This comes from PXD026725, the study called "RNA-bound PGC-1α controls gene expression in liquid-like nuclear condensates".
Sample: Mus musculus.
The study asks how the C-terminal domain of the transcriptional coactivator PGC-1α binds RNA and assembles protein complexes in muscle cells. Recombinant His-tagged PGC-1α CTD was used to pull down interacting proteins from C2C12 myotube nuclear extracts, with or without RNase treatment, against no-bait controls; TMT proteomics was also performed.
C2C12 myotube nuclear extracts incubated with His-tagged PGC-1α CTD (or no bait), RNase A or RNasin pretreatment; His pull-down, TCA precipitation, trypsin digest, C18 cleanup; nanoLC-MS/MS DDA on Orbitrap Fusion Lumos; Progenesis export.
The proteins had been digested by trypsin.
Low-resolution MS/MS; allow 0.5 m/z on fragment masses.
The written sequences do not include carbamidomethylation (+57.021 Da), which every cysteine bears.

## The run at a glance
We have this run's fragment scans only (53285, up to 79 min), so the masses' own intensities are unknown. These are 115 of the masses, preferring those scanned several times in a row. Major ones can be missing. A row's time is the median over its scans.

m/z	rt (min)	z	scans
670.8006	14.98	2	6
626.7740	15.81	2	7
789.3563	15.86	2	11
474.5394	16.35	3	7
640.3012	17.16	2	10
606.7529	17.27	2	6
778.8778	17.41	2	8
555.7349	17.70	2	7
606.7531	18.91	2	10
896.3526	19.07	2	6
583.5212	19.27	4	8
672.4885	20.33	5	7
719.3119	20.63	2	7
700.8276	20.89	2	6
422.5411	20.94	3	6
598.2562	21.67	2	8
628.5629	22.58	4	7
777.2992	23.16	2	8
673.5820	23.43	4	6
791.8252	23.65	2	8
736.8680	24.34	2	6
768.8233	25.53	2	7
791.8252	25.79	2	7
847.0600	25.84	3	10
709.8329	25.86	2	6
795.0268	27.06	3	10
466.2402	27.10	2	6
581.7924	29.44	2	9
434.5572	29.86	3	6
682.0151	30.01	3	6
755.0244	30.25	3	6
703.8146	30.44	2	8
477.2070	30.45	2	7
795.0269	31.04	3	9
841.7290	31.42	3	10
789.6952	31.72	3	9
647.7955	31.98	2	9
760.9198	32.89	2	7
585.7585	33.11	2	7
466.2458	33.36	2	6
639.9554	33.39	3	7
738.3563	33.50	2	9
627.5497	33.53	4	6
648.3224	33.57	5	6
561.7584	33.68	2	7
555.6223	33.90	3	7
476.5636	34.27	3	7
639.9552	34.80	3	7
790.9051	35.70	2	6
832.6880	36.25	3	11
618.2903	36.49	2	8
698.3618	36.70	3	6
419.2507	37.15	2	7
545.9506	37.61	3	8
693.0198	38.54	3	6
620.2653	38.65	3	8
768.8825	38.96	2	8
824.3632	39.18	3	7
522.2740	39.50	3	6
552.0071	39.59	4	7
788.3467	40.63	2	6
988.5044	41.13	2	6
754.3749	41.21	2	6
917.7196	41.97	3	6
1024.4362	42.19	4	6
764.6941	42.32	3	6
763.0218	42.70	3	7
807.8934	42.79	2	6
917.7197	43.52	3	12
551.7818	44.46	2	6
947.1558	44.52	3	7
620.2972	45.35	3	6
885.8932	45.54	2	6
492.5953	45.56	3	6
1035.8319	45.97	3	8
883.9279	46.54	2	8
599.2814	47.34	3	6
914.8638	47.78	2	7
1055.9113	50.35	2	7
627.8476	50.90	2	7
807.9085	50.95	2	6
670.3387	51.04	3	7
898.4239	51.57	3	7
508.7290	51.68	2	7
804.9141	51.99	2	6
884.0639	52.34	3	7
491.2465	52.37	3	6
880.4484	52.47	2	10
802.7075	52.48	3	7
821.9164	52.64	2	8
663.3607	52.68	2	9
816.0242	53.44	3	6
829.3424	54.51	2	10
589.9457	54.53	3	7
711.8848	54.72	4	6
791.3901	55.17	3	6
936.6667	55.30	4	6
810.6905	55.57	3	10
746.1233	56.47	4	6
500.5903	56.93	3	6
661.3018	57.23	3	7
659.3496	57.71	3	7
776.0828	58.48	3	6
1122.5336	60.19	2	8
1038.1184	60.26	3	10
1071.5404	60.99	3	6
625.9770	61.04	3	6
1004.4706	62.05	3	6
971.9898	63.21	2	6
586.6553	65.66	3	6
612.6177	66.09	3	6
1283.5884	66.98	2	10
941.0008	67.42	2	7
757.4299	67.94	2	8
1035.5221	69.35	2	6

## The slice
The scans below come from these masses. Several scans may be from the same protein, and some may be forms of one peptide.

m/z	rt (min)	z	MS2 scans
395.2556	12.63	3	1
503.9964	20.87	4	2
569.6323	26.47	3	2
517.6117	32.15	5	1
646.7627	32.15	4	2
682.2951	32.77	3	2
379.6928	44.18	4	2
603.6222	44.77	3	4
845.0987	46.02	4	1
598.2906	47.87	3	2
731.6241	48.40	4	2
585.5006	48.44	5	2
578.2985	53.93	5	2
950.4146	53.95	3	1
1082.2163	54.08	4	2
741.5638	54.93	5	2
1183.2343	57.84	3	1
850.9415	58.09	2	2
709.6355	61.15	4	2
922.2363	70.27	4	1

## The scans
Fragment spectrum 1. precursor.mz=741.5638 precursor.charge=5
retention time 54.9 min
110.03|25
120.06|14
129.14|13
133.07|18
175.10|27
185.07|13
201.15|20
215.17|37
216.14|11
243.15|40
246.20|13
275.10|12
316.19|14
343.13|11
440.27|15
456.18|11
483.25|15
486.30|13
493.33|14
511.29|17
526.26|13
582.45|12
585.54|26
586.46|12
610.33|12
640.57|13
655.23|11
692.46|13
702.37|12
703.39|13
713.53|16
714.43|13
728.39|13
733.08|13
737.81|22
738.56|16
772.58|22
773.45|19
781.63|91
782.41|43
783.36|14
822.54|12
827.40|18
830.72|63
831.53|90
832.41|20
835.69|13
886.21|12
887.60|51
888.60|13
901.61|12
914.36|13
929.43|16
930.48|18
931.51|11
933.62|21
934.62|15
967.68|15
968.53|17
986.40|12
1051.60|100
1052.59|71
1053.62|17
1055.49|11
Interpretation: IESSSSHVSEGQSLDLNCLVSGQTHPQISWHKR
Assignment confidence: fairly confident
Protein: a variant or close relative of Basement membrane-specific heparan sulfate proteoglycan core protein (Hspg2, Q05793)
Fragment ions:
175.10: y1
440.27: y3
713.53: y5
1051.60: y8
781.63: y13++
887.60: y15++
967.68: y16++
243.15: b2
728.39: b7
827.40: b8
914.36: b9
772.58: b15++
886.21: b17++
486.30: b5-H2O
215.17: a2
110.03: Imm-H
1052.59: y8 M+1

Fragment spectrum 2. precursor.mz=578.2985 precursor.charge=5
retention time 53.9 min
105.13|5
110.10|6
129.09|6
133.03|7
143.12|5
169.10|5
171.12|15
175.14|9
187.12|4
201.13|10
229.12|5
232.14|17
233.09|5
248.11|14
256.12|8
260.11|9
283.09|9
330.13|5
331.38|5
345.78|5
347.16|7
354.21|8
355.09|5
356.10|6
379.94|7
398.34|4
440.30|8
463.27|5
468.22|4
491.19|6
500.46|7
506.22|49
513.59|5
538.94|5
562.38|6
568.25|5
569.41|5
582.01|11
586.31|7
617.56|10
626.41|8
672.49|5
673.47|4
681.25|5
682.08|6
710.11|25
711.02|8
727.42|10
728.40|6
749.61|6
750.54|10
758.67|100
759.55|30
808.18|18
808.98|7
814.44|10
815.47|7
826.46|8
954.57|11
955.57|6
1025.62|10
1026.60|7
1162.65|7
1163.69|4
Interpretation: VAEGQTLDLSCVVPGQAHAQVTWHKR
Assignment confidence: confident
Protein: Basement membrane-specific heparan sulfate proteoglycan core protein (Hspg2, Q05793)
Fragment ions:
175.14: y1
440.30: y3
626.41: y4
727.42: y5
826.46: y6
954.57: y7
1025.62: y8
1162.65: y9
582.01: y9++
617.56: y10++
710.11: y12++
758.67: y13++
506.22: y13+++
808.18: y14++
171.12: b2
586.31: b6
814.44: b8
468.22: b5-NH3
568.25: b6-H2O
143.12: a2
110.10: Imm-H
955.57: y7 M+1
1026.60: y8 M+1
1163.69: y9 M+1

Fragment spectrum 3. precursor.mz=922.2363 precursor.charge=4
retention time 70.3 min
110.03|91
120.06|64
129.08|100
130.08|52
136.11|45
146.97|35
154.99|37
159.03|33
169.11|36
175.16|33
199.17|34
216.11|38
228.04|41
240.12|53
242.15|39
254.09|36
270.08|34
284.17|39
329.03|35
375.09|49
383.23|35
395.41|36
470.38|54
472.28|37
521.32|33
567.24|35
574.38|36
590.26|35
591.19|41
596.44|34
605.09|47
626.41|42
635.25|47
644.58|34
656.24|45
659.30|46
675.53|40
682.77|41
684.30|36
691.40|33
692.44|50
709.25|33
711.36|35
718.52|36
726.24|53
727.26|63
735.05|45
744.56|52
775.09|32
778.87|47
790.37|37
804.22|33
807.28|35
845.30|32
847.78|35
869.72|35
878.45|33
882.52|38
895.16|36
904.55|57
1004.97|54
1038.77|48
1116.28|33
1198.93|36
Interpretation: no peptide assigned

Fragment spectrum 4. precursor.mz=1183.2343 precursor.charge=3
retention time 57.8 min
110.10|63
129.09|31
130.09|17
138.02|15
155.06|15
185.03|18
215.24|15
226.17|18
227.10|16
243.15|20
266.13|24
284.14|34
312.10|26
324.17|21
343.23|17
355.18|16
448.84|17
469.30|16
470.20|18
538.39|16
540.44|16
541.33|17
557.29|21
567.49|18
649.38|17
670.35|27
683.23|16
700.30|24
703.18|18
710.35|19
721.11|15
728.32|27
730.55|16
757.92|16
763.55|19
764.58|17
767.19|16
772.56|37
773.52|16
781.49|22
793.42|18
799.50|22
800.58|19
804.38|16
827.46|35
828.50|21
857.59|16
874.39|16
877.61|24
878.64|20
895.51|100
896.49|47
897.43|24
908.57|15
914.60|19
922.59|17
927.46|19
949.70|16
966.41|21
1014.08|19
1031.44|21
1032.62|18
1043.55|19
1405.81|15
Compared with scan 1, the neutral mass is about 156.10 Da lighter. Shared peaks include scan 1's b2, b7, b8 and b15++. Moved by the same mass: that scan's y3 to 284.14 (y2 here), y5 to 557.29 (y4 here), y8 to 895.51 (y7 here).
Interpretation: IESSSSHVSEGQSLDLNCLVSGQTHPQISWHK
Assignment confidence: confident
Protein: a variant or close relative of Basement membrane-specific heparan sulfate proteoglycan core protein (Hspg2, Q05793)
Fragment ions:
284.14: y2
470.20: y3
557.29: y4
670.35: y5
895.51: y7
567.49: y9++
1405.81: y12
243.15: b2
728.32: b7
827.46: b8
1043.55: b10
772.56: b15++
966.41: b18++
129.09: y1-H2O
266.13: y2-H2O
312.10: b3-H2O
710.35: b7-H2O
215.24: a2
700.30: a7
110.10: Imm-H
828.50: b8 M+1
896.49: y7 M+1

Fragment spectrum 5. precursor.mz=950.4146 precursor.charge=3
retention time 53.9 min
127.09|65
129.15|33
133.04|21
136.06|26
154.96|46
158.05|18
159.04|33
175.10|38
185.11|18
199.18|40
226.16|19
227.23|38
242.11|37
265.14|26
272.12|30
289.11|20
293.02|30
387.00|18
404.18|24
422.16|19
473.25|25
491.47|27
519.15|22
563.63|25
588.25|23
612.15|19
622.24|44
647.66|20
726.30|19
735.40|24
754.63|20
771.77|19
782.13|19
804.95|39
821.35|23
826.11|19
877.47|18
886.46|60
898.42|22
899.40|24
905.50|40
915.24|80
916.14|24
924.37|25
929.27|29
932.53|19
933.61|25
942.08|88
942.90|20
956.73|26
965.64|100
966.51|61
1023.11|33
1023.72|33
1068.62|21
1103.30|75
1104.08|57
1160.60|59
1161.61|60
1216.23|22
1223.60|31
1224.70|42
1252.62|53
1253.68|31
Interpretation: GPSCQDCDTGYTRVPSGLYLGTCER
Assignment confidence: confident
Protein: Basement membrane-specific heparan sulfate proteoglycan core protein (Hspg2, Q05793)
Fragment ions:
175.10: y1
622.24: y5
735.40: y6
898.42: y7
1068.62: y9
1252.62: y11
754.63: y13++
804.95: y14++
886.46: y15++
915.24: y16++
965.64: y17++
1023.11: y18++
1103.30: y19++
1160.60: y20++
1224.70: y21++
899.40: y23+++
154.96: b2
242.11: b3
158.05: y1-NH3
877.47: y15-H2O++
127.09: a2
136.06: Imm-Y
1253.68: y11 M+1

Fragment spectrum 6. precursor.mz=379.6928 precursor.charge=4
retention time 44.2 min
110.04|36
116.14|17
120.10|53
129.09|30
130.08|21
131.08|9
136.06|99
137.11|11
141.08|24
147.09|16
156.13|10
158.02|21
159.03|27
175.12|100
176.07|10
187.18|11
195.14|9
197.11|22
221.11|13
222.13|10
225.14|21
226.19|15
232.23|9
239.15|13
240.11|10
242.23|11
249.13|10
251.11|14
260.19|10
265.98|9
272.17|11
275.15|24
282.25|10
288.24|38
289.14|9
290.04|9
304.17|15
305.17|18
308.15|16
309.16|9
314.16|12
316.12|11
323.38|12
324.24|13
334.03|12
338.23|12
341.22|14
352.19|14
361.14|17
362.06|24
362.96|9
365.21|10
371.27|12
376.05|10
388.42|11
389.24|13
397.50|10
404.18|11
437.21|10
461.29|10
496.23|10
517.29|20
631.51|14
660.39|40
Interpretation: no reliable match

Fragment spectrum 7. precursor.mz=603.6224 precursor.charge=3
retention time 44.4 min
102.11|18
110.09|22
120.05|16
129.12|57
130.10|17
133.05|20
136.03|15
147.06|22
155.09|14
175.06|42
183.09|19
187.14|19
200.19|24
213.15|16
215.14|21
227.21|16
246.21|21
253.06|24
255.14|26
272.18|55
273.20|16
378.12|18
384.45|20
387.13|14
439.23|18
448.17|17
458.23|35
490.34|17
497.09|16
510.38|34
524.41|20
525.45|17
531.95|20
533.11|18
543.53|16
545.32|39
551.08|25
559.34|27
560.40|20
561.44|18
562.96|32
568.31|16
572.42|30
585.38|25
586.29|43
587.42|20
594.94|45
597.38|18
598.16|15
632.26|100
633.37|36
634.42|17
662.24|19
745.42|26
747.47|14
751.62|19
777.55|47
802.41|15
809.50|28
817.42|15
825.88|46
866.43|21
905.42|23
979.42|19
Interpretation: M[+15.9949]GKDITLECISSGEPR
Assignment confidence: confident
Protein: Basement membrane-specific heparan sulfate proteoglycan core protein (Hspg2, Q05793)
Fragment ions:
175.06: y1
272.18: y2
458.23: y4
545.32: y5
632.26: y6
745.42: y7
905.42: y8
448.17: b4
662.24: b6
255.14: y2-NH3
120.05: a1
633.37: y6 M+1

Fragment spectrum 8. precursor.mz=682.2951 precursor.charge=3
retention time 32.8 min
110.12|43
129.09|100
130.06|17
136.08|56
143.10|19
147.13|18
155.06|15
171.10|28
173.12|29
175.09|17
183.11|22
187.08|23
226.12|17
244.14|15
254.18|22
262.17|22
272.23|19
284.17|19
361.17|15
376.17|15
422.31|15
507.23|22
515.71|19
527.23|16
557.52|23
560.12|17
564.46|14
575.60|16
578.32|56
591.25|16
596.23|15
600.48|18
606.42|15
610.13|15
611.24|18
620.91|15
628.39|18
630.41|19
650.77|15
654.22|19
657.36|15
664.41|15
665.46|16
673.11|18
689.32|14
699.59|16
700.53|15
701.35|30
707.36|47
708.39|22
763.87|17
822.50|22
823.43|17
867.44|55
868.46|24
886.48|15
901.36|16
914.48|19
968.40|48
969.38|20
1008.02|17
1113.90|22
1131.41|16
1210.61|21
Interpretation: DVKEADQGAYTCEAMNSR
Assignment confidence: confident
Protein: Basement membrane-specific heparan sulfate proteoglycan core protein (Hspg2, Q05793)
Fragment ions:
175.09: y1
262.17: y2
376.17: y3
507.23: y4
254.18: y4++
578.32: y5
707.36: y6
867.44: y7
968.40: y8
1131.41: y9
630.41: y11++
611.24: y16+++
272.23: b5++
422.31: b8++
914.48: b9
244.14: y2-H2O
689.32: y6-H2O
187.08: a2
136.08: Imm-Y
708.39: y6 M+1
868.46: y7 M+1
969.38: y8 M+1

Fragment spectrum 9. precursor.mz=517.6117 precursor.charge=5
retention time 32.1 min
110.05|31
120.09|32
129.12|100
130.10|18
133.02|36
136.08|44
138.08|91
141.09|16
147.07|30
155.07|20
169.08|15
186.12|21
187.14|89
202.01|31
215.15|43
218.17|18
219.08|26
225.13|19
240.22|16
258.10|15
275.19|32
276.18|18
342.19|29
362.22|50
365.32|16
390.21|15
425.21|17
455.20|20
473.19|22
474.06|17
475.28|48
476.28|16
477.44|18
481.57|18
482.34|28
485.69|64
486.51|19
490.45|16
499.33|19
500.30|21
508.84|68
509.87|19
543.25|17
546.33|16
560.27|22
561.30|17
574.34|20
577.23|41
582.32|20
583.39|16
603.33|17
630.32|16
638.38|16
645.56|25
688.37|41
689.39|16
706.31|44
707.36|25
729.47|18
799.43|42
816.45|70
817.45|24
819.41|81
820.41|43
Interpretation: DCDHADEQKCYSCGEFGHIQK
Assignment confidence: fairly confident
Protein: CCHC-type zinc finger nucleic acid binding protein (Cnbp, P53996)
Fragment ions:
147.07: y1
275.19: y2
582.32: y5
729.47: y6
365.32: y6++
630.32: b10++
129.12: y1-H2O
258.10: b2-H2O or y2-NH3
110.05: Imm-H
120.09: Imm-F
136.08: Imm-Y

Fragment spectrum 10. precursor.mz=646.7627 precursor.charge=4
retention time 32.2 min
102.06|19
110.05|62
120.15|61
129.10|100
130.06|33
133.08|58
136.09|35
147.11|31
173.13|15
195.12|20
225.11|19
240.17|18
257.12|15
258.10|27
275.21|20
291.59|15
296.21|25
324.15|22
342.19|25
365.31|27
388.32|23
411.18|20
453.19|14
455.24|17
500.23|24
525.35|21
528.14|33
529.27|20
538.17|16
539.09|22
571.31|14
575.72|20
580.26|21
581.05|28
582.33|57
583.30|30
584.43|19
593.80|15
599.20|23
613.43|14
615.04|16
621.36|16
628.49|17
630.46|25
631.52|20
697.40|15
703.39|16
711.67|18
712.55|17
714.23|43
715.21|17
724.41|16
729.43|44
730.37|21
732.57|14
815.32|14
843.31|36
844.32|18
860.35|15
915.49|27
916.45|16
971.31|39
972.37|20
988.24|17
Same neutral mass as scan 9, at another charge and at about the same time. Recurring here: that scan's b10++, y1, y2, y5, y6 and y6++.
Interpretation: DCDHADEQKCYSCGEFGHIQK
Assignment confidence: confident
Protein: CCHC-type zinc finger nucleic acid binding protein (Cnbp, P53996)
Fragment ions:
147.11: y1
275.21: y2
388.32: y3
525.35: y4
582.33: y5
729.43: y6
365.31: y6++
915.49: y8
528.14: b4
599.20: b5
714.23: b6
843.31: b7
971.31: b8
630.46: b10++
711.67: b11++
129.10: y1-H2O
621.36: b10-H2O++
815.32: a7
258.10: b2-H2O or y2-NH3
110.05: Imm-H
120.15: Imm-F
136.09: Imm-Y
715.21: b6 M+1
730.37: y6 M+1
844.32: b7 M+1
916.45: y8 M+1
972.37: b8 M+1

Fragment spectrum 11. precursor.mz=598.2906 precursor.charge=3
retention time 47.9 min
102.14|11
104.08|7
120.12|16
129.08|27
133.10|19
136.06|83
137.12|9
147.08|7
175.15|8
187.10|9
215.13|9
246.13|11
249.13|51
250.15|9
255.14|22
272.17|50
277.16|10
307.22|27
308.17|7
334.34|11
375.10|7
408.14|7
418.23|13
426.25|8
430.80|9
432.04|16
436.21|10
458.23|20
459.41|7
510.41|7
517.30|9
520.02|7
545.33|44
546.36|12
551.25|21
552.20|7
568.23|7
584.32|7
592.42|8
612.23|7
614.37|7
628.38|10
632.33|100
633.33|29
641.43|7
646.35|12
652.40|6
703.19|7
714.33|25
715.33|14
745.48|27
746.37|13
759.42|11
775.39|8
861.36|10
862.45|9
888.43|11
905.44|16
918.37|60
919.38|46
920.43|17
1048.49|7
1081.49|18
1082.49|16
Against scan 7, this peptide measures about 16.00 Da lighter. Shared peaks include scan 7's y1, y2, y4, y6, y7 and y8. Moved by the same mass: scan 7's b6 to 646.35.
Interpretation: MGKDITLECISSGEPR
Assignment confidence: confident
Protein: Basement membrane-specific heparan sulfate proteoglycan core protein (Hspg2, Q05793)
Fragment ions:
175.15: y1
272.17: y2
458.23: y4
632.33: y6
745.48: y7
905.44: y8
646.35: b6
759.42: b7
888.43: b8
1048.49: b9
255.14: y2-NH3
614.37: y6-H2O
628.38: b6-H2O
517.30: a5
436.21: b8-NH3++ or b8-H2O++
545.33: y5 or b5
592.42: p-H2O+++
459.41: y4 M+1
633.33: y6 M+1
746.37: y7 M+1

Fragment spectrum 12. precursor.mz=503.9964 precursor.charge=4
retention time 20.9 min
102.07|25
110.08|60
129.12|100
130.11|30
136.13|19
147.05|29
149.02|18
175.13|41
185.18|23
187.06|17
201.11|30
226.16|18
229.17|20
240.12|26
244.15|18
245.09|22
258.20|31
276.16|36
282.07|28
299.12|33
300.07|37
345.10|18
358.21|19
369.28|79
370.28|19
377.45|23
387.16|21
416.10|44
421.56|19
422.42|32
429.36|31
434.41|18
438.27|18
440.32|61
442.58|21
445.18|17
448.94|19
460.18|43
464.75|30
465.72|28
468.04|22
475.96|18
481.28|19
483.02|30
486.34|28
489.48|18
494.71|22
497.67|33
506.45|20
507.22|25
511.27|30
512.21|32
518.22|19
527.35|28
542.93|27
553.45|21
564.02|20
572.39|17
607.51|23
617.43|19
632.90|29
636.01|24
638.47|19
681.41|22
Interpretation: KRDQEQVEAEGESSAPPR
Assignment confidence: confident
Protein: DET1- and DDB1-associated protein 1 (Dda1, Q9D9Z5)
Fragment ions:
175.13: y1
369.28: y3
440.32: y4
527.35: y5
542.93: b9++
607.51: b10++
636.01: b11++
370.28: y3 M+1

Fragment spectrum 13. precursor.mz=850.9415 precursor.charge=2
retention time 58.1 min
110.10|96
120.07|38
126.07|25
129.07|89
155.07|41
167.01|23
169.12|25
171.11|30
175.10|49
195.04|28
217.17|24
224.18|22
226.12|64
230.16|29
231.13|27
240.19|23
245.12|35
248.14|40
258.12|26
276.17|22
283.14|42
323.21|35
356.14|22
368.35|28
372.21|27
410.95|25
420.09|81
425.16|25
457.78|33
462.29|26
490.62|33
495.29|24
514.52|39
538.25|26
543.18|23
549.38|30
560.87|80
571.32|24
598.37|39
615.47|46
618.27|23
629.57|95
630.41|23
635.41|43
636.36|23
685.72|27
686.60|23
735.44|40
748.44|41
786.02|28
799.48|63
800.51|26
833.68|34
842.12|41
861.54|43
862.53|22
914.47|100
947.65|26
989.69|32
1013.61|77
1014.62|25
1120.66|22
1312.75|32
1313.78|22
Interpretation: QFLGNKVDSYGGFLR
Assignment confidence: confident
Protein: Basement membrane-specific heparan sulfate proteoglycan core protein (Hspg2, Q05793)
Fragment ions:
175.10: y1
549.38: y5
799.48: y7
914.47: y8
457.78: y8++
1013.61: y9
571.32: y10++
1312.75: y12
276.17: b2
989.69: b9
495.29: b9++
258.12: b2-H2O
372.21: b3-NH3
543.18: b5-NH3
248.14: a2
842.12: p-H2O++
120.07: Imm-F
800.51: y7 M+1
1014.62: y9 M+1
1313.78: y12 M+1

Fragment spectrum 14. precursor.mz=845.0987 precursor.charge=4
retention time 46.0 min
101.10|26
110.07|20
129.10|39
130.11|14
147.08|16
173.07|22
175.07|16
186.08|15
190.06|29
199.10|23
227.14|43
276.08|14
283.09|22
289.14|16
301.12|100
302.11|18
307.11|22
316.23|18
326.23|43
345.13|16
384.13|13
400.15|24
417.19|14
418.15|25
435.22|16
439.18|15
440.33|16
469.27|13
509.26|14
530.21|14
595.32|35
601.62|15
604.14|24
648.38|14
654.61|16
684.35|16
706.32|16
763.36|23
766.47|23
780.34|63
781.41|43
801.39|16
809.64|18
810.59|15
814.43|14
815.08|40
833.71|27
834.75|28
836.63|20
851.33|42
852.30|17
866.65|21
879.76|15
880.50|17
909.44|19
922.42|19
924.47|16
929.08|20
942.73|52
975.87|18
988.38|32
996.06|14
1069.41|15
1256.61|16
Interpretation: DGQVPEVLGCGCDPHGSISSQCDAAGQCQCK
Assignment confidence: fairly confident
Protein: Basement membrane-specific heparan sulfate proteoglycan core protein (Hspg2, Q05793)
Fragment ions:
147.08: y1
307.11: y2
435.22: y3
595.32: y4
780.34: y6
851.33: y7
922.42: y8
996.06: y18++
1069.41: y29+++
173.07: b2
301.12: b3
400.15: b4
129.10: y1-H2O
289.14: y2-H2O
417.19: y3-H2O
418.15: y3-NH3
706.32: y5-NH3
283.09: b3-H2O
469.27: a5
110.07: Imm-H
852.30: y7 M+1

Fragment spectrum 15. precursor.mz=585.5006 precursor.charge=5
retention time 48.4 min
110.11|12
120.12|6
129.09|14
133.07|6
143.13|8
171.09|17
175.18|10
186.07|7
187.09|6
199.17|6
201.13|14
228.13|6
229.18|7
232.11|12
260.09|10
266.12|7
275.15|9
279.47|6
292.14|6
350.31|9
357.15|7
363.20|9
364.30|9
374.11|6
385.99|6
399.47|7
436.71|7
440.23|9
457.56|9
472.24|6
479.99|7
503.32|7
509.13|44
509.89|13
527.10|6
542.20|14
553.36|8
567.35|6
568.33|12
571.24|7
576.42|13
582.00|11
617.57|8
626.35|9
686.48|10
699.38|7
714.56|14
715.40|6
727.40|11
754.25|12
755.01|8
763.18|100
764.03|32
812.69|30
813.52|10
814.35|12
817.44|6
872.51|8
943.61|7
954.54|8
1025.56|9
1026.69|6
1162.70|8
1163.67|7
Interpretation: VAEGQTLDLNCVVPGHAHAQVTWHKR
Assignment confidence: confident
Protein: Basement membrane-specific heparan sulfate proteoglycan core protein (Hspg2, Q05793)
Fragment ions:
175.18: y1
440.23: y3
626.35: y4
727.40: y5
954.54: y7
1025.56: y8
1162.70: y9
617.57: y10++
714.56: y12++
763.18: y13++
509.13: y13+++
812.69: y14++
542.20: y14+++
171.09: b2
357.15: b4
699.38: b7
350.31: b7++
814.35: b8
568.33: b6-H2O
872.51: b17-H2O++
143.13: a2
110.11: Imm-H
1026.69: y8 M+1
1163.67: y9 M+1

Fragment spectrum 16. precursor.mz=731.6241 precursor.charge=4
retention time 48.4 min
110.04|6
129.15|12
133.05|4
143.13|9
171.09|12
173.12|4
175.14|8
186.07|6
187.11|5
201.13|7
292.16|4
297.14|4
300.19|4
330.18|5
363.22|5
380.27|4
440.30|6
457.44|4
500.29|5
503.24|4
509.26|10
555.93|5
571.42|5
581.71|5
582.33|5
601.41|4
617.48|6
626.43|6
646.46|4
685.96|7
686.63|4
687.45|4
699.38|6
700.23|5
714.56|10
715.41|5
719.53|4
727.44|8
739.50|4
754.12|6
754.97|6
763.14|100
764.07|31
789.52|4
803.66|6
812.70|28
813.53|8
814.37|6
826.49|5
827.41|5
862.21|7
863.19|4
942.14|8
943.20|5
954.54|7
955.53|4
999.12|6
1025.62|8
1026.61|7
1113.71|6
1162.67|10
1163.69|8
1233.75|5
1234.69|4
The same neutral mass as scan 15, in a different charge state and at about the same time. Recurring here: that scan's y7, y8, y9, y10++, y12++, y13++, y13+++ and y14++.
Interpretation: VAEGQTLDLNCVVPGHAHAQVTWHKR
Assignment confidence: confident
Protein: Basement membrane-specific heparan sulfate proteoglycan core protein (Hspg2, Q05793)
Fragment ions:
175.14: y1
440.30: y3
626.43: y4
727.44: y5
826.49: y6
954.54: y7
1025.62: y8
1162.67: y9
617.48: y10++
685.96: y11++
714.56: y12++
763.14: y13++
509.26: y13+++
812.70: y14++
862.21: y15++
942.14: y16++
999.12: y17++
171.09: b2
300.19: b3
699.38: b7
143.13: a2
110.04: Imm-H
955.53: y7 M+1
1026.61: y8 M+1
1163.69: y9 M+1

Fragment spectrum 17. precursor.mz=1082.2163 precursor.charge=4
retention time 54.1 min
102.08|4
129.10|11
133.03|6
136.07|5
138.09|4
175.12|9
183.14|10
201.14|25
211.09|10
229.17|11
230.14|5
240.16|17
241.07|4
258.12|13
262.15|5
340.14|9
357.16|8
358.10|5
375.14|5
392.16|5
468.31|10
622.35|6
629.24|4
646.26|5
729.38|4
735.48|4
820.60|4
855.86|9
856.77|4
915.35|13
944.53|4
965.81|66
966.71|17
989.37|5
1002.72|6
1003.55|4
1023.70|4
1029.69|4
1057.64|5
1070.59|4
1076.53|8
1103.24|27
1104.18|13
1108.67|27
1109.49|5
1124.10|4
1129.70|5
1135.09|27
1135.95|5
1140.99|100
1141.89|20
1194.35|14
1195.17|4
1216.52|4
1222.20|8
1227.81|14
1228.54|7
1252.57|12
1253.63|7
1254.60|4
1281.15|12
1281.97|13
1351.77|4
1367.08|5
Against scan 5, the neutral mass is about 1476.61 Da heavier. Shared peaks include that scan's y1, y5, y6, y11, y16++, y17++ and y19++.
Interpretation: EVEQCTCPPGYRGPSCQDCDTGYTRVPSGLYLGTCER
Assignment confidence: confident
Protein: Basement membrane-specific heparan sulfate proteoglycan core protein (Hspg2, Q05793)
Fragment ions:
175.12: y1
622.35: y5
735.48: y6
1252.57: y11
1351.77: y12
915.35: y16++
965.81: y17++
1103.24: y19++
1227.81: y32+++
1281.15: y33+++
229.17: b2
646.26: b5
211.09: b2-H2O
340.14: b3-H2O
468.31: b4-H2O
629.24: b5-NH3
729.38: b6-H2O
102.08: a1
201.14: a2
1140.99: y30+++ or b19++
136.07: Imm-Y
1253.63: y11 M+1

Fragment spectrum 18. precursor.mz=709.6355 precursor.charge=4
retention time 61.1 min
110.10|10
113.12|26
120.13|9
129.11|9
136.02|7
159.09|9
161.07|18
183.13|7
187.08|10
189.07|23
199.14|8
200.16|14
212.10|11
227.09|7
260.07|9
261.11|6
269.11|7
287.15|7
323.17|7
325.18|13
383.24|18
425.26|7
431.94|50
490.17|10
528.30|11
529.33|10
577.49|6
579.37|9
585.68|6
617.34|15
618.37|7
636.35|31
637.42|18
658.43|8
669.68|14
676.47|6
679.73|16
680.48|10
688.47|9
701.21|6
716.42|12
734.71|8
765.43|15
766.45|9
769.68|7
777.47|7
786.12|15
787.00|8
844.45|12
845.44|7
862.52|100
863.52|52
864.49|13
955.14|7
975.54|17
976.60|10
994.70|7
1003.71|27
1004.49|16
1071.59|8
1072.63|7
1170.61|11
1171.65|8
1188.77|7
Interpretation: GMAQSVVNLSVHGPPTVSVLPEGPVHVK
Assignment confidence: fairly confident
Protein: Basement membrane-specific heparan sulfate proteoglycan core protein (Hspg2, Q05793)
Fragment ions:
383.24: y3
579.37: y5
636.35: y6
765.43: y7
862.52: y8
431.94: y8++
975.54: y9
617.34: y18+++
189.07: b2
260.07: b3
129.11: y1-H2O
844.45: y8-H2O
769.68: y15-H2O++
161.07: a2
110.10: Imm-H
766.45: y7 M+1
863.52: y8 M+1
976.60: y9 M+1

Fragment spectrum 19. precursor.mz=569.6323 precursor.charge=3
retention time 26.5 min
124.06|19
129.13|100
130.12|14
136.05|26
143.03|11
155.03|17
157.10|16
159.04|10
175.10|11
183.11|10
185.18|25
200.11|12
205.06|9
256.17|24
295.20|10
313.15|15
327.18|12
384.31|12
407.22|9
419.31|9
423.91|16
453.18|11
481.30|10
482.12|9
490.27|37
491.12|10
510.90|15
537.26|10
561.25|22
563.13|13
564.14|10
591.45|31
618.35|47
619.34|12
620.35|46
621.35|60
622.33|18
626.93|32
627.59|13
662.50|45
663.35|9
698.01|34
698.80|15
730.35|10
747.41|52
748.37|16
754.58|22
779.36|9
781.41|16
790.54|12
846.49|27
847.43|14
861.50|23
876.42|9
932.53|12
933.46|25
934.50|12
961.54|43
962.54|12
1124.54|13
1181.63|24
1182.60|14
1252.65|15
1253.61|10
Interpretation: KALAAAGYDVEKNNSR
Assignment confidence: confident
Protein: Histone H1.2 (H1-2, P15864) (or a close relative)
Fragment ions:
175.10: y1
490.27: y4
618.35: y5
747.41: y6
846.49: y7
423.91: y7++
961.54: y8
1124.54: y9
563.13: y9++
1181.63: y10
591.45: y10++
1252.65: y11
626.93: y11++
662.50: y12++
698.01: y13++
754.58: y14++
200.11: b2
313.15: b3
384.31: b4
861.50: b9
730.35: y6-NH3
295.20: b3-H2O
157.10: y1-H2O or b3++
136.05: Imm-Y
491.12: y4 M+1
619.34: y5 M+1
748.37: y6 M+1
847.43: y7 M+1
962.54: y8 M+1
1182.60: y10 M+1
1253.61: y11 M+1

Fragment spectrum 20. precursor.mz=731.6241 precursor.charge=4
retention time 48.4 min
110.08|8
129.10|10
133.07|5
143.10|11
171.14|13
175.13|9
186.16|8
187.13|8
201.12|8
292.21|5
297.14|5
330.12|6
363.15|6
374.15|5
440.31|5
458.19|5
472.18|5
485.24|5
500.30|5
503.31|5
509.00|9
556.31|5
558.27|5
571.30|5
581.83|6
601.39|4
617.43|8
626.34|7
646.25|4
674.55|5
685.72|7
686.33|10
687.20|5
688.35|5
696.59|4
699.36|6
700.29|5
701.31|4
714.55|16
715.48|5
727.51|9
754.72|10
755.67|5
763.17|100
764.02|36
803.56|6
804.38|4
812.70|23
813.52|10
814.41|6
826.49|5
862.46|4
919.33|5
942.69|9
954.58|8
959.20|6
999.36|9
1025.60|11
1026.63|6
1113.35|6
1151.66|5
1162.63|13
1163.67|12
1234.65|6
The same precursor as scan 16 and at about the same time. Shared peaks include that scan's y9, y10++, y11++, y12++, y13++, y13+++, y14++ and y17++.
Interpretation: VAEGQTLDLNCVVPGHAHAQVTWHKR
Assignment confidence: confident
Protein: Basement membrane-specific heparan sulfate proteoglycan core protein (Hspg2, Q05793)
Fragment ions:
175.13: y1
440.31: y3
626.34: y4
727.51: y5
826.49: y6
954.58: y7
1025.60: y8
1162.63: y9
581.83: y9++
617.43: y10++
686.33: y11++
714.55: y12++
763.17: y13++
509.00: y13+++
812.70: y14++
999.36: y17++
171.14: b2
485.24: b5
699.36: b7
143.10: a2
558.27: a6
110.08: Imm-H
1026.63: y8 M+1
1163.67: y9 M+1

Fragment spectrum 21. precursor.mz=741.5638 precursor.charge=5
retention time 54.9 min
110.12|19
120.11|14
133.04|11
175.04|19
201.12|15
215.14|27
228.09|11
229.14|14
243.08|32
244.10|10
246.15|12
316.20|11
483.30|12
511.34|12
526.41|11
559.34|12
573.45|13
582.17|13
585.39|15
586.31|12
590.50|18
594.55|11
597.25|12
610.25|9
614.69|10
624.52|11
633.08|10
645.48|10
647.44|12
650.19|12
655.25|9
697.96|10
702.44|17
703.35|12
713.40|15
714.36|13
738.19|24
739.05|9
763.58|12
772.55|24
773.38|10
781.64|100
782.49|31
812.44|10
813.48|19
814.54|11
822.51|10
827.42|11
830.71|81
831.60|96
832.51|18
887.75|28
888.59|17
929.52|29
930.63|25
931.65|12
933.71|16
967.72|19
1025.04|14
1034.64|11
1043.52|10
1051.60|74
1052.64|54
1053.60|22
The same precursor as scan 1 and at about the same time. Shared peaks include scan 1's b2, b8, b15++, y1, y5, y8, y13++ and y16++.
Interpretation: IESSSSHVSEGQSLDLNCLVSGQTHPQISWHKR
Assignment confidence: confident
Protein: a variant or close relative of Basement membrane-specific heparan sulfate proteoglycan core protein (Hspg2, Q05793)
Fragment ions:
175.04: y1
713.40: y5
1051.60: y8
526.41: y8++
781.64: y13++
967.72: y16++
243.08: b2
827.42: b8
1043.52: b10
772.55: b15++
215.14: a2
645.48: y10++ or y16+++
110.12: Imm-H
1052.64: y8 M+1

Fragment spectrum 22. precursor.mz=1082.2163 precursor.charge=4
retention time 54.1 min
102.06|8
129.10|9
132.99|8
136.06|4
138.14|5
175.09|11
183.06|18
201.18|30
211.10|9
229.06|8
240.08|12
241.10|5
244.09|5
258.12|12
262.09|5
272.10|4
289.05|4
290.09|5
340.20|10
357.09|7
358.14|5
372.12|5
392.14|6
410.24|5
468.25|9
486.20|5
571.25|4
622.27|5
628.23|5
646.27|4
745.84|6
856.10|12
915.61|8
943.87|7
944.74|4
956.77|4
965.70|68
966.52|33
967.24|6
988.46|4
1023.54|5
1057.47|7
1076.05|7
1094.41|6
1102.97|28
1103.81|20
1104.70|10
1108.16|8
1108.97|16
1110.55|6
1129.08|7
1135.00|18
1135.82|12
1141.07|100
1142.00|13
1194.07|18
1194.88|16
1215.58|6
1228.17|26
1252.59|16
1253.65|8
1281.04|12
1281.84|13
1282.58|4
Same precursor as scan 17 and at about the same time. The peaks in common include scan 17's b2, b5, y1, y5, y11, y17++, y19++ and y33+++.
Interpretation: EVEQCTCPPGYRGPSCQDCDTGYTRVPSGLYLGTCER
Assignment confidence: fairly confident
Protein: Basement membrane-specific heparan sulfate proteoglycan core protein (Hspg2, Q05793)
Fragment ions:
175.09: y1
622.27: y5
1252.59: y11
965.70: y17++
1102.97: y19++
1076.05: y28+++
1194.07: y31+++
1281.04: y33+++
229.06: b2
486.20: b4
646.27: b5
1215.58: y21-H2O++
211.10: b2-H2O
340.20: b3-H2O
468.25: b4-H2O
628.23: b5-H2O
102.06: a1
201.18: a2
136.06: Imm-Y
1253.65: y11 M+1

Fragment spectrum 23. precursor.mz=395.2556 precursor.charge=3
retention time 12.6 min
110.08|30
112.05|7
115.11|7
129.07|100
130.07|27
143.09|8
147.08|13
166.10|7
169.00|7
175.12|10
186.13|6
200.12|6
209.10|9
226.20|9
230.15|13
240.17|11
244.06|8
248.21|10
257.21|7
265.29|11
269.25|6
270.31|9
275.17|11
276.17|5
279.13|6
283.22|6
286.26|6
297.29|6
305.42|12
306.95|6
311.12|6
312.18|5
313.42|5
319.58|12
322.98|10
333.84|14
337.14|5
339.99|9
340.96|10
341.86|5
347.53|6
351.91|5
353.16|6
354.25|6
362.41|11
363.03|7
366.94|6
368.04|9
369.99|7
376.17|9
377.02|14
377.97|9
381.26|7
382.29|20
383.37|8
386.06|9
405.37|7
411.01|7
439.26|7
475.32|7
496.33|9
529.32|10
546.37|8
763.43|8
Interpretation: AKKPAAAAVTKK
Assignment confidence: fairly confident
Protein: Histone H1.2 (H1-2, P15864)
Fragment ions:
147.08: y1
275.17: y2
376.17: y3
475.32: y4
546.37: y5
200.12: b2
496.33: b5
319.58: b7++
270.31: b9+++
129.07: y1-H2O
257.21: y2-H2O
529.32: y5-NH3

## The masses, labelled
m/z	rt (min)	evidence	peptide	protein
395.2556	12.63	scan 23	AKKPAAAAVTKK	H1-2
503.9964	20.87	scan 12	KRDQEQVEAEGESSAPPR	Dda1
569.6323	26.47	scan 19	KALAAAGYDVEKNNSR	H1-2 (or a close relative)
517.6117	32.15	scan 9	DCDHADEQKCYSCGEFGHIQK	Cnbp
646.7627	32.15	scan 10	DCDHADEQKCYSCGEFGHIQK	Cnbp
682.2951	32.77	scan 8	DVKEADQGAYTCEAMNSR	Hspg2
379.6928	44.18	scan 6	no label	-
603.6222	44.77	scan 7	M[+15.9949]GKDITLECISSGEPR	Hspg2
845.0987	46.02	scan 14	DGQVPEVLGCGCDPHGSISSQCDAAGQCQCK	Hspg2
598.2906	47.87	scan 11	MGKDITLECISSGEPR	Hspg2
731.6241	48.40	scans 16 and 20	VAEGQTLDLNCVVPGHAHAQVTWHKR	Hspg2
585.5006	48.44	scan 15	VAEGQTLDLNCVVPGHAHAQVTWHKR	Hspg2
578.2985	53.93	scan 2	VAEGQTLDLSCVVPGQAHAQVTWHKR	Hspg2
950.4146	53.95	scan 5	GPSCQDCDTGYTRVPSGLYLGTCER	Hspg2
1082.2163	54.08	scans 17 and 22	EVEQCTCPPGYRGPSCQDCDTGYTRVPSGLYLGTCER	Hspg2
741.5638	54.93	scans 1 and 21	IESSSSHVSEGQSLDLNCLVSGQTHPQISWHKR	a variant or close relative of Hspg2
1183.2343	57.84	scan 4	IESSSSHVSEGQSLDLNCLVSGQTHPQISWHK	a variant or close relative of Hspg2
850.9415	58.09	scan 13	QFLGNKVDSYGGFLR	Hspg2
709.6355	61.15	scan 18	GMAQSVVNLSVHGPPTVSVLPEGPVHVK	Hspg2
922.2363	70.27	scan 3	no label	-

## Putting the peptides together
- Scans 1, 2, 4, 5, 7, 8, 11, 13, 14, 15, 16, 17, 18, 20, 21 and 22: 11 peptides of Basement membrane-specific heparan sulfate proteoglycan core protein (Hspg2, Q05793) or of its close relatives.
- Scans 19 and 23: 2 peptides of Histone H1.2 (H1-2, P15864). These scans cover residues 64-79 and 158-169 of its 212 residues. 1 of the peptides could also come from a close relative.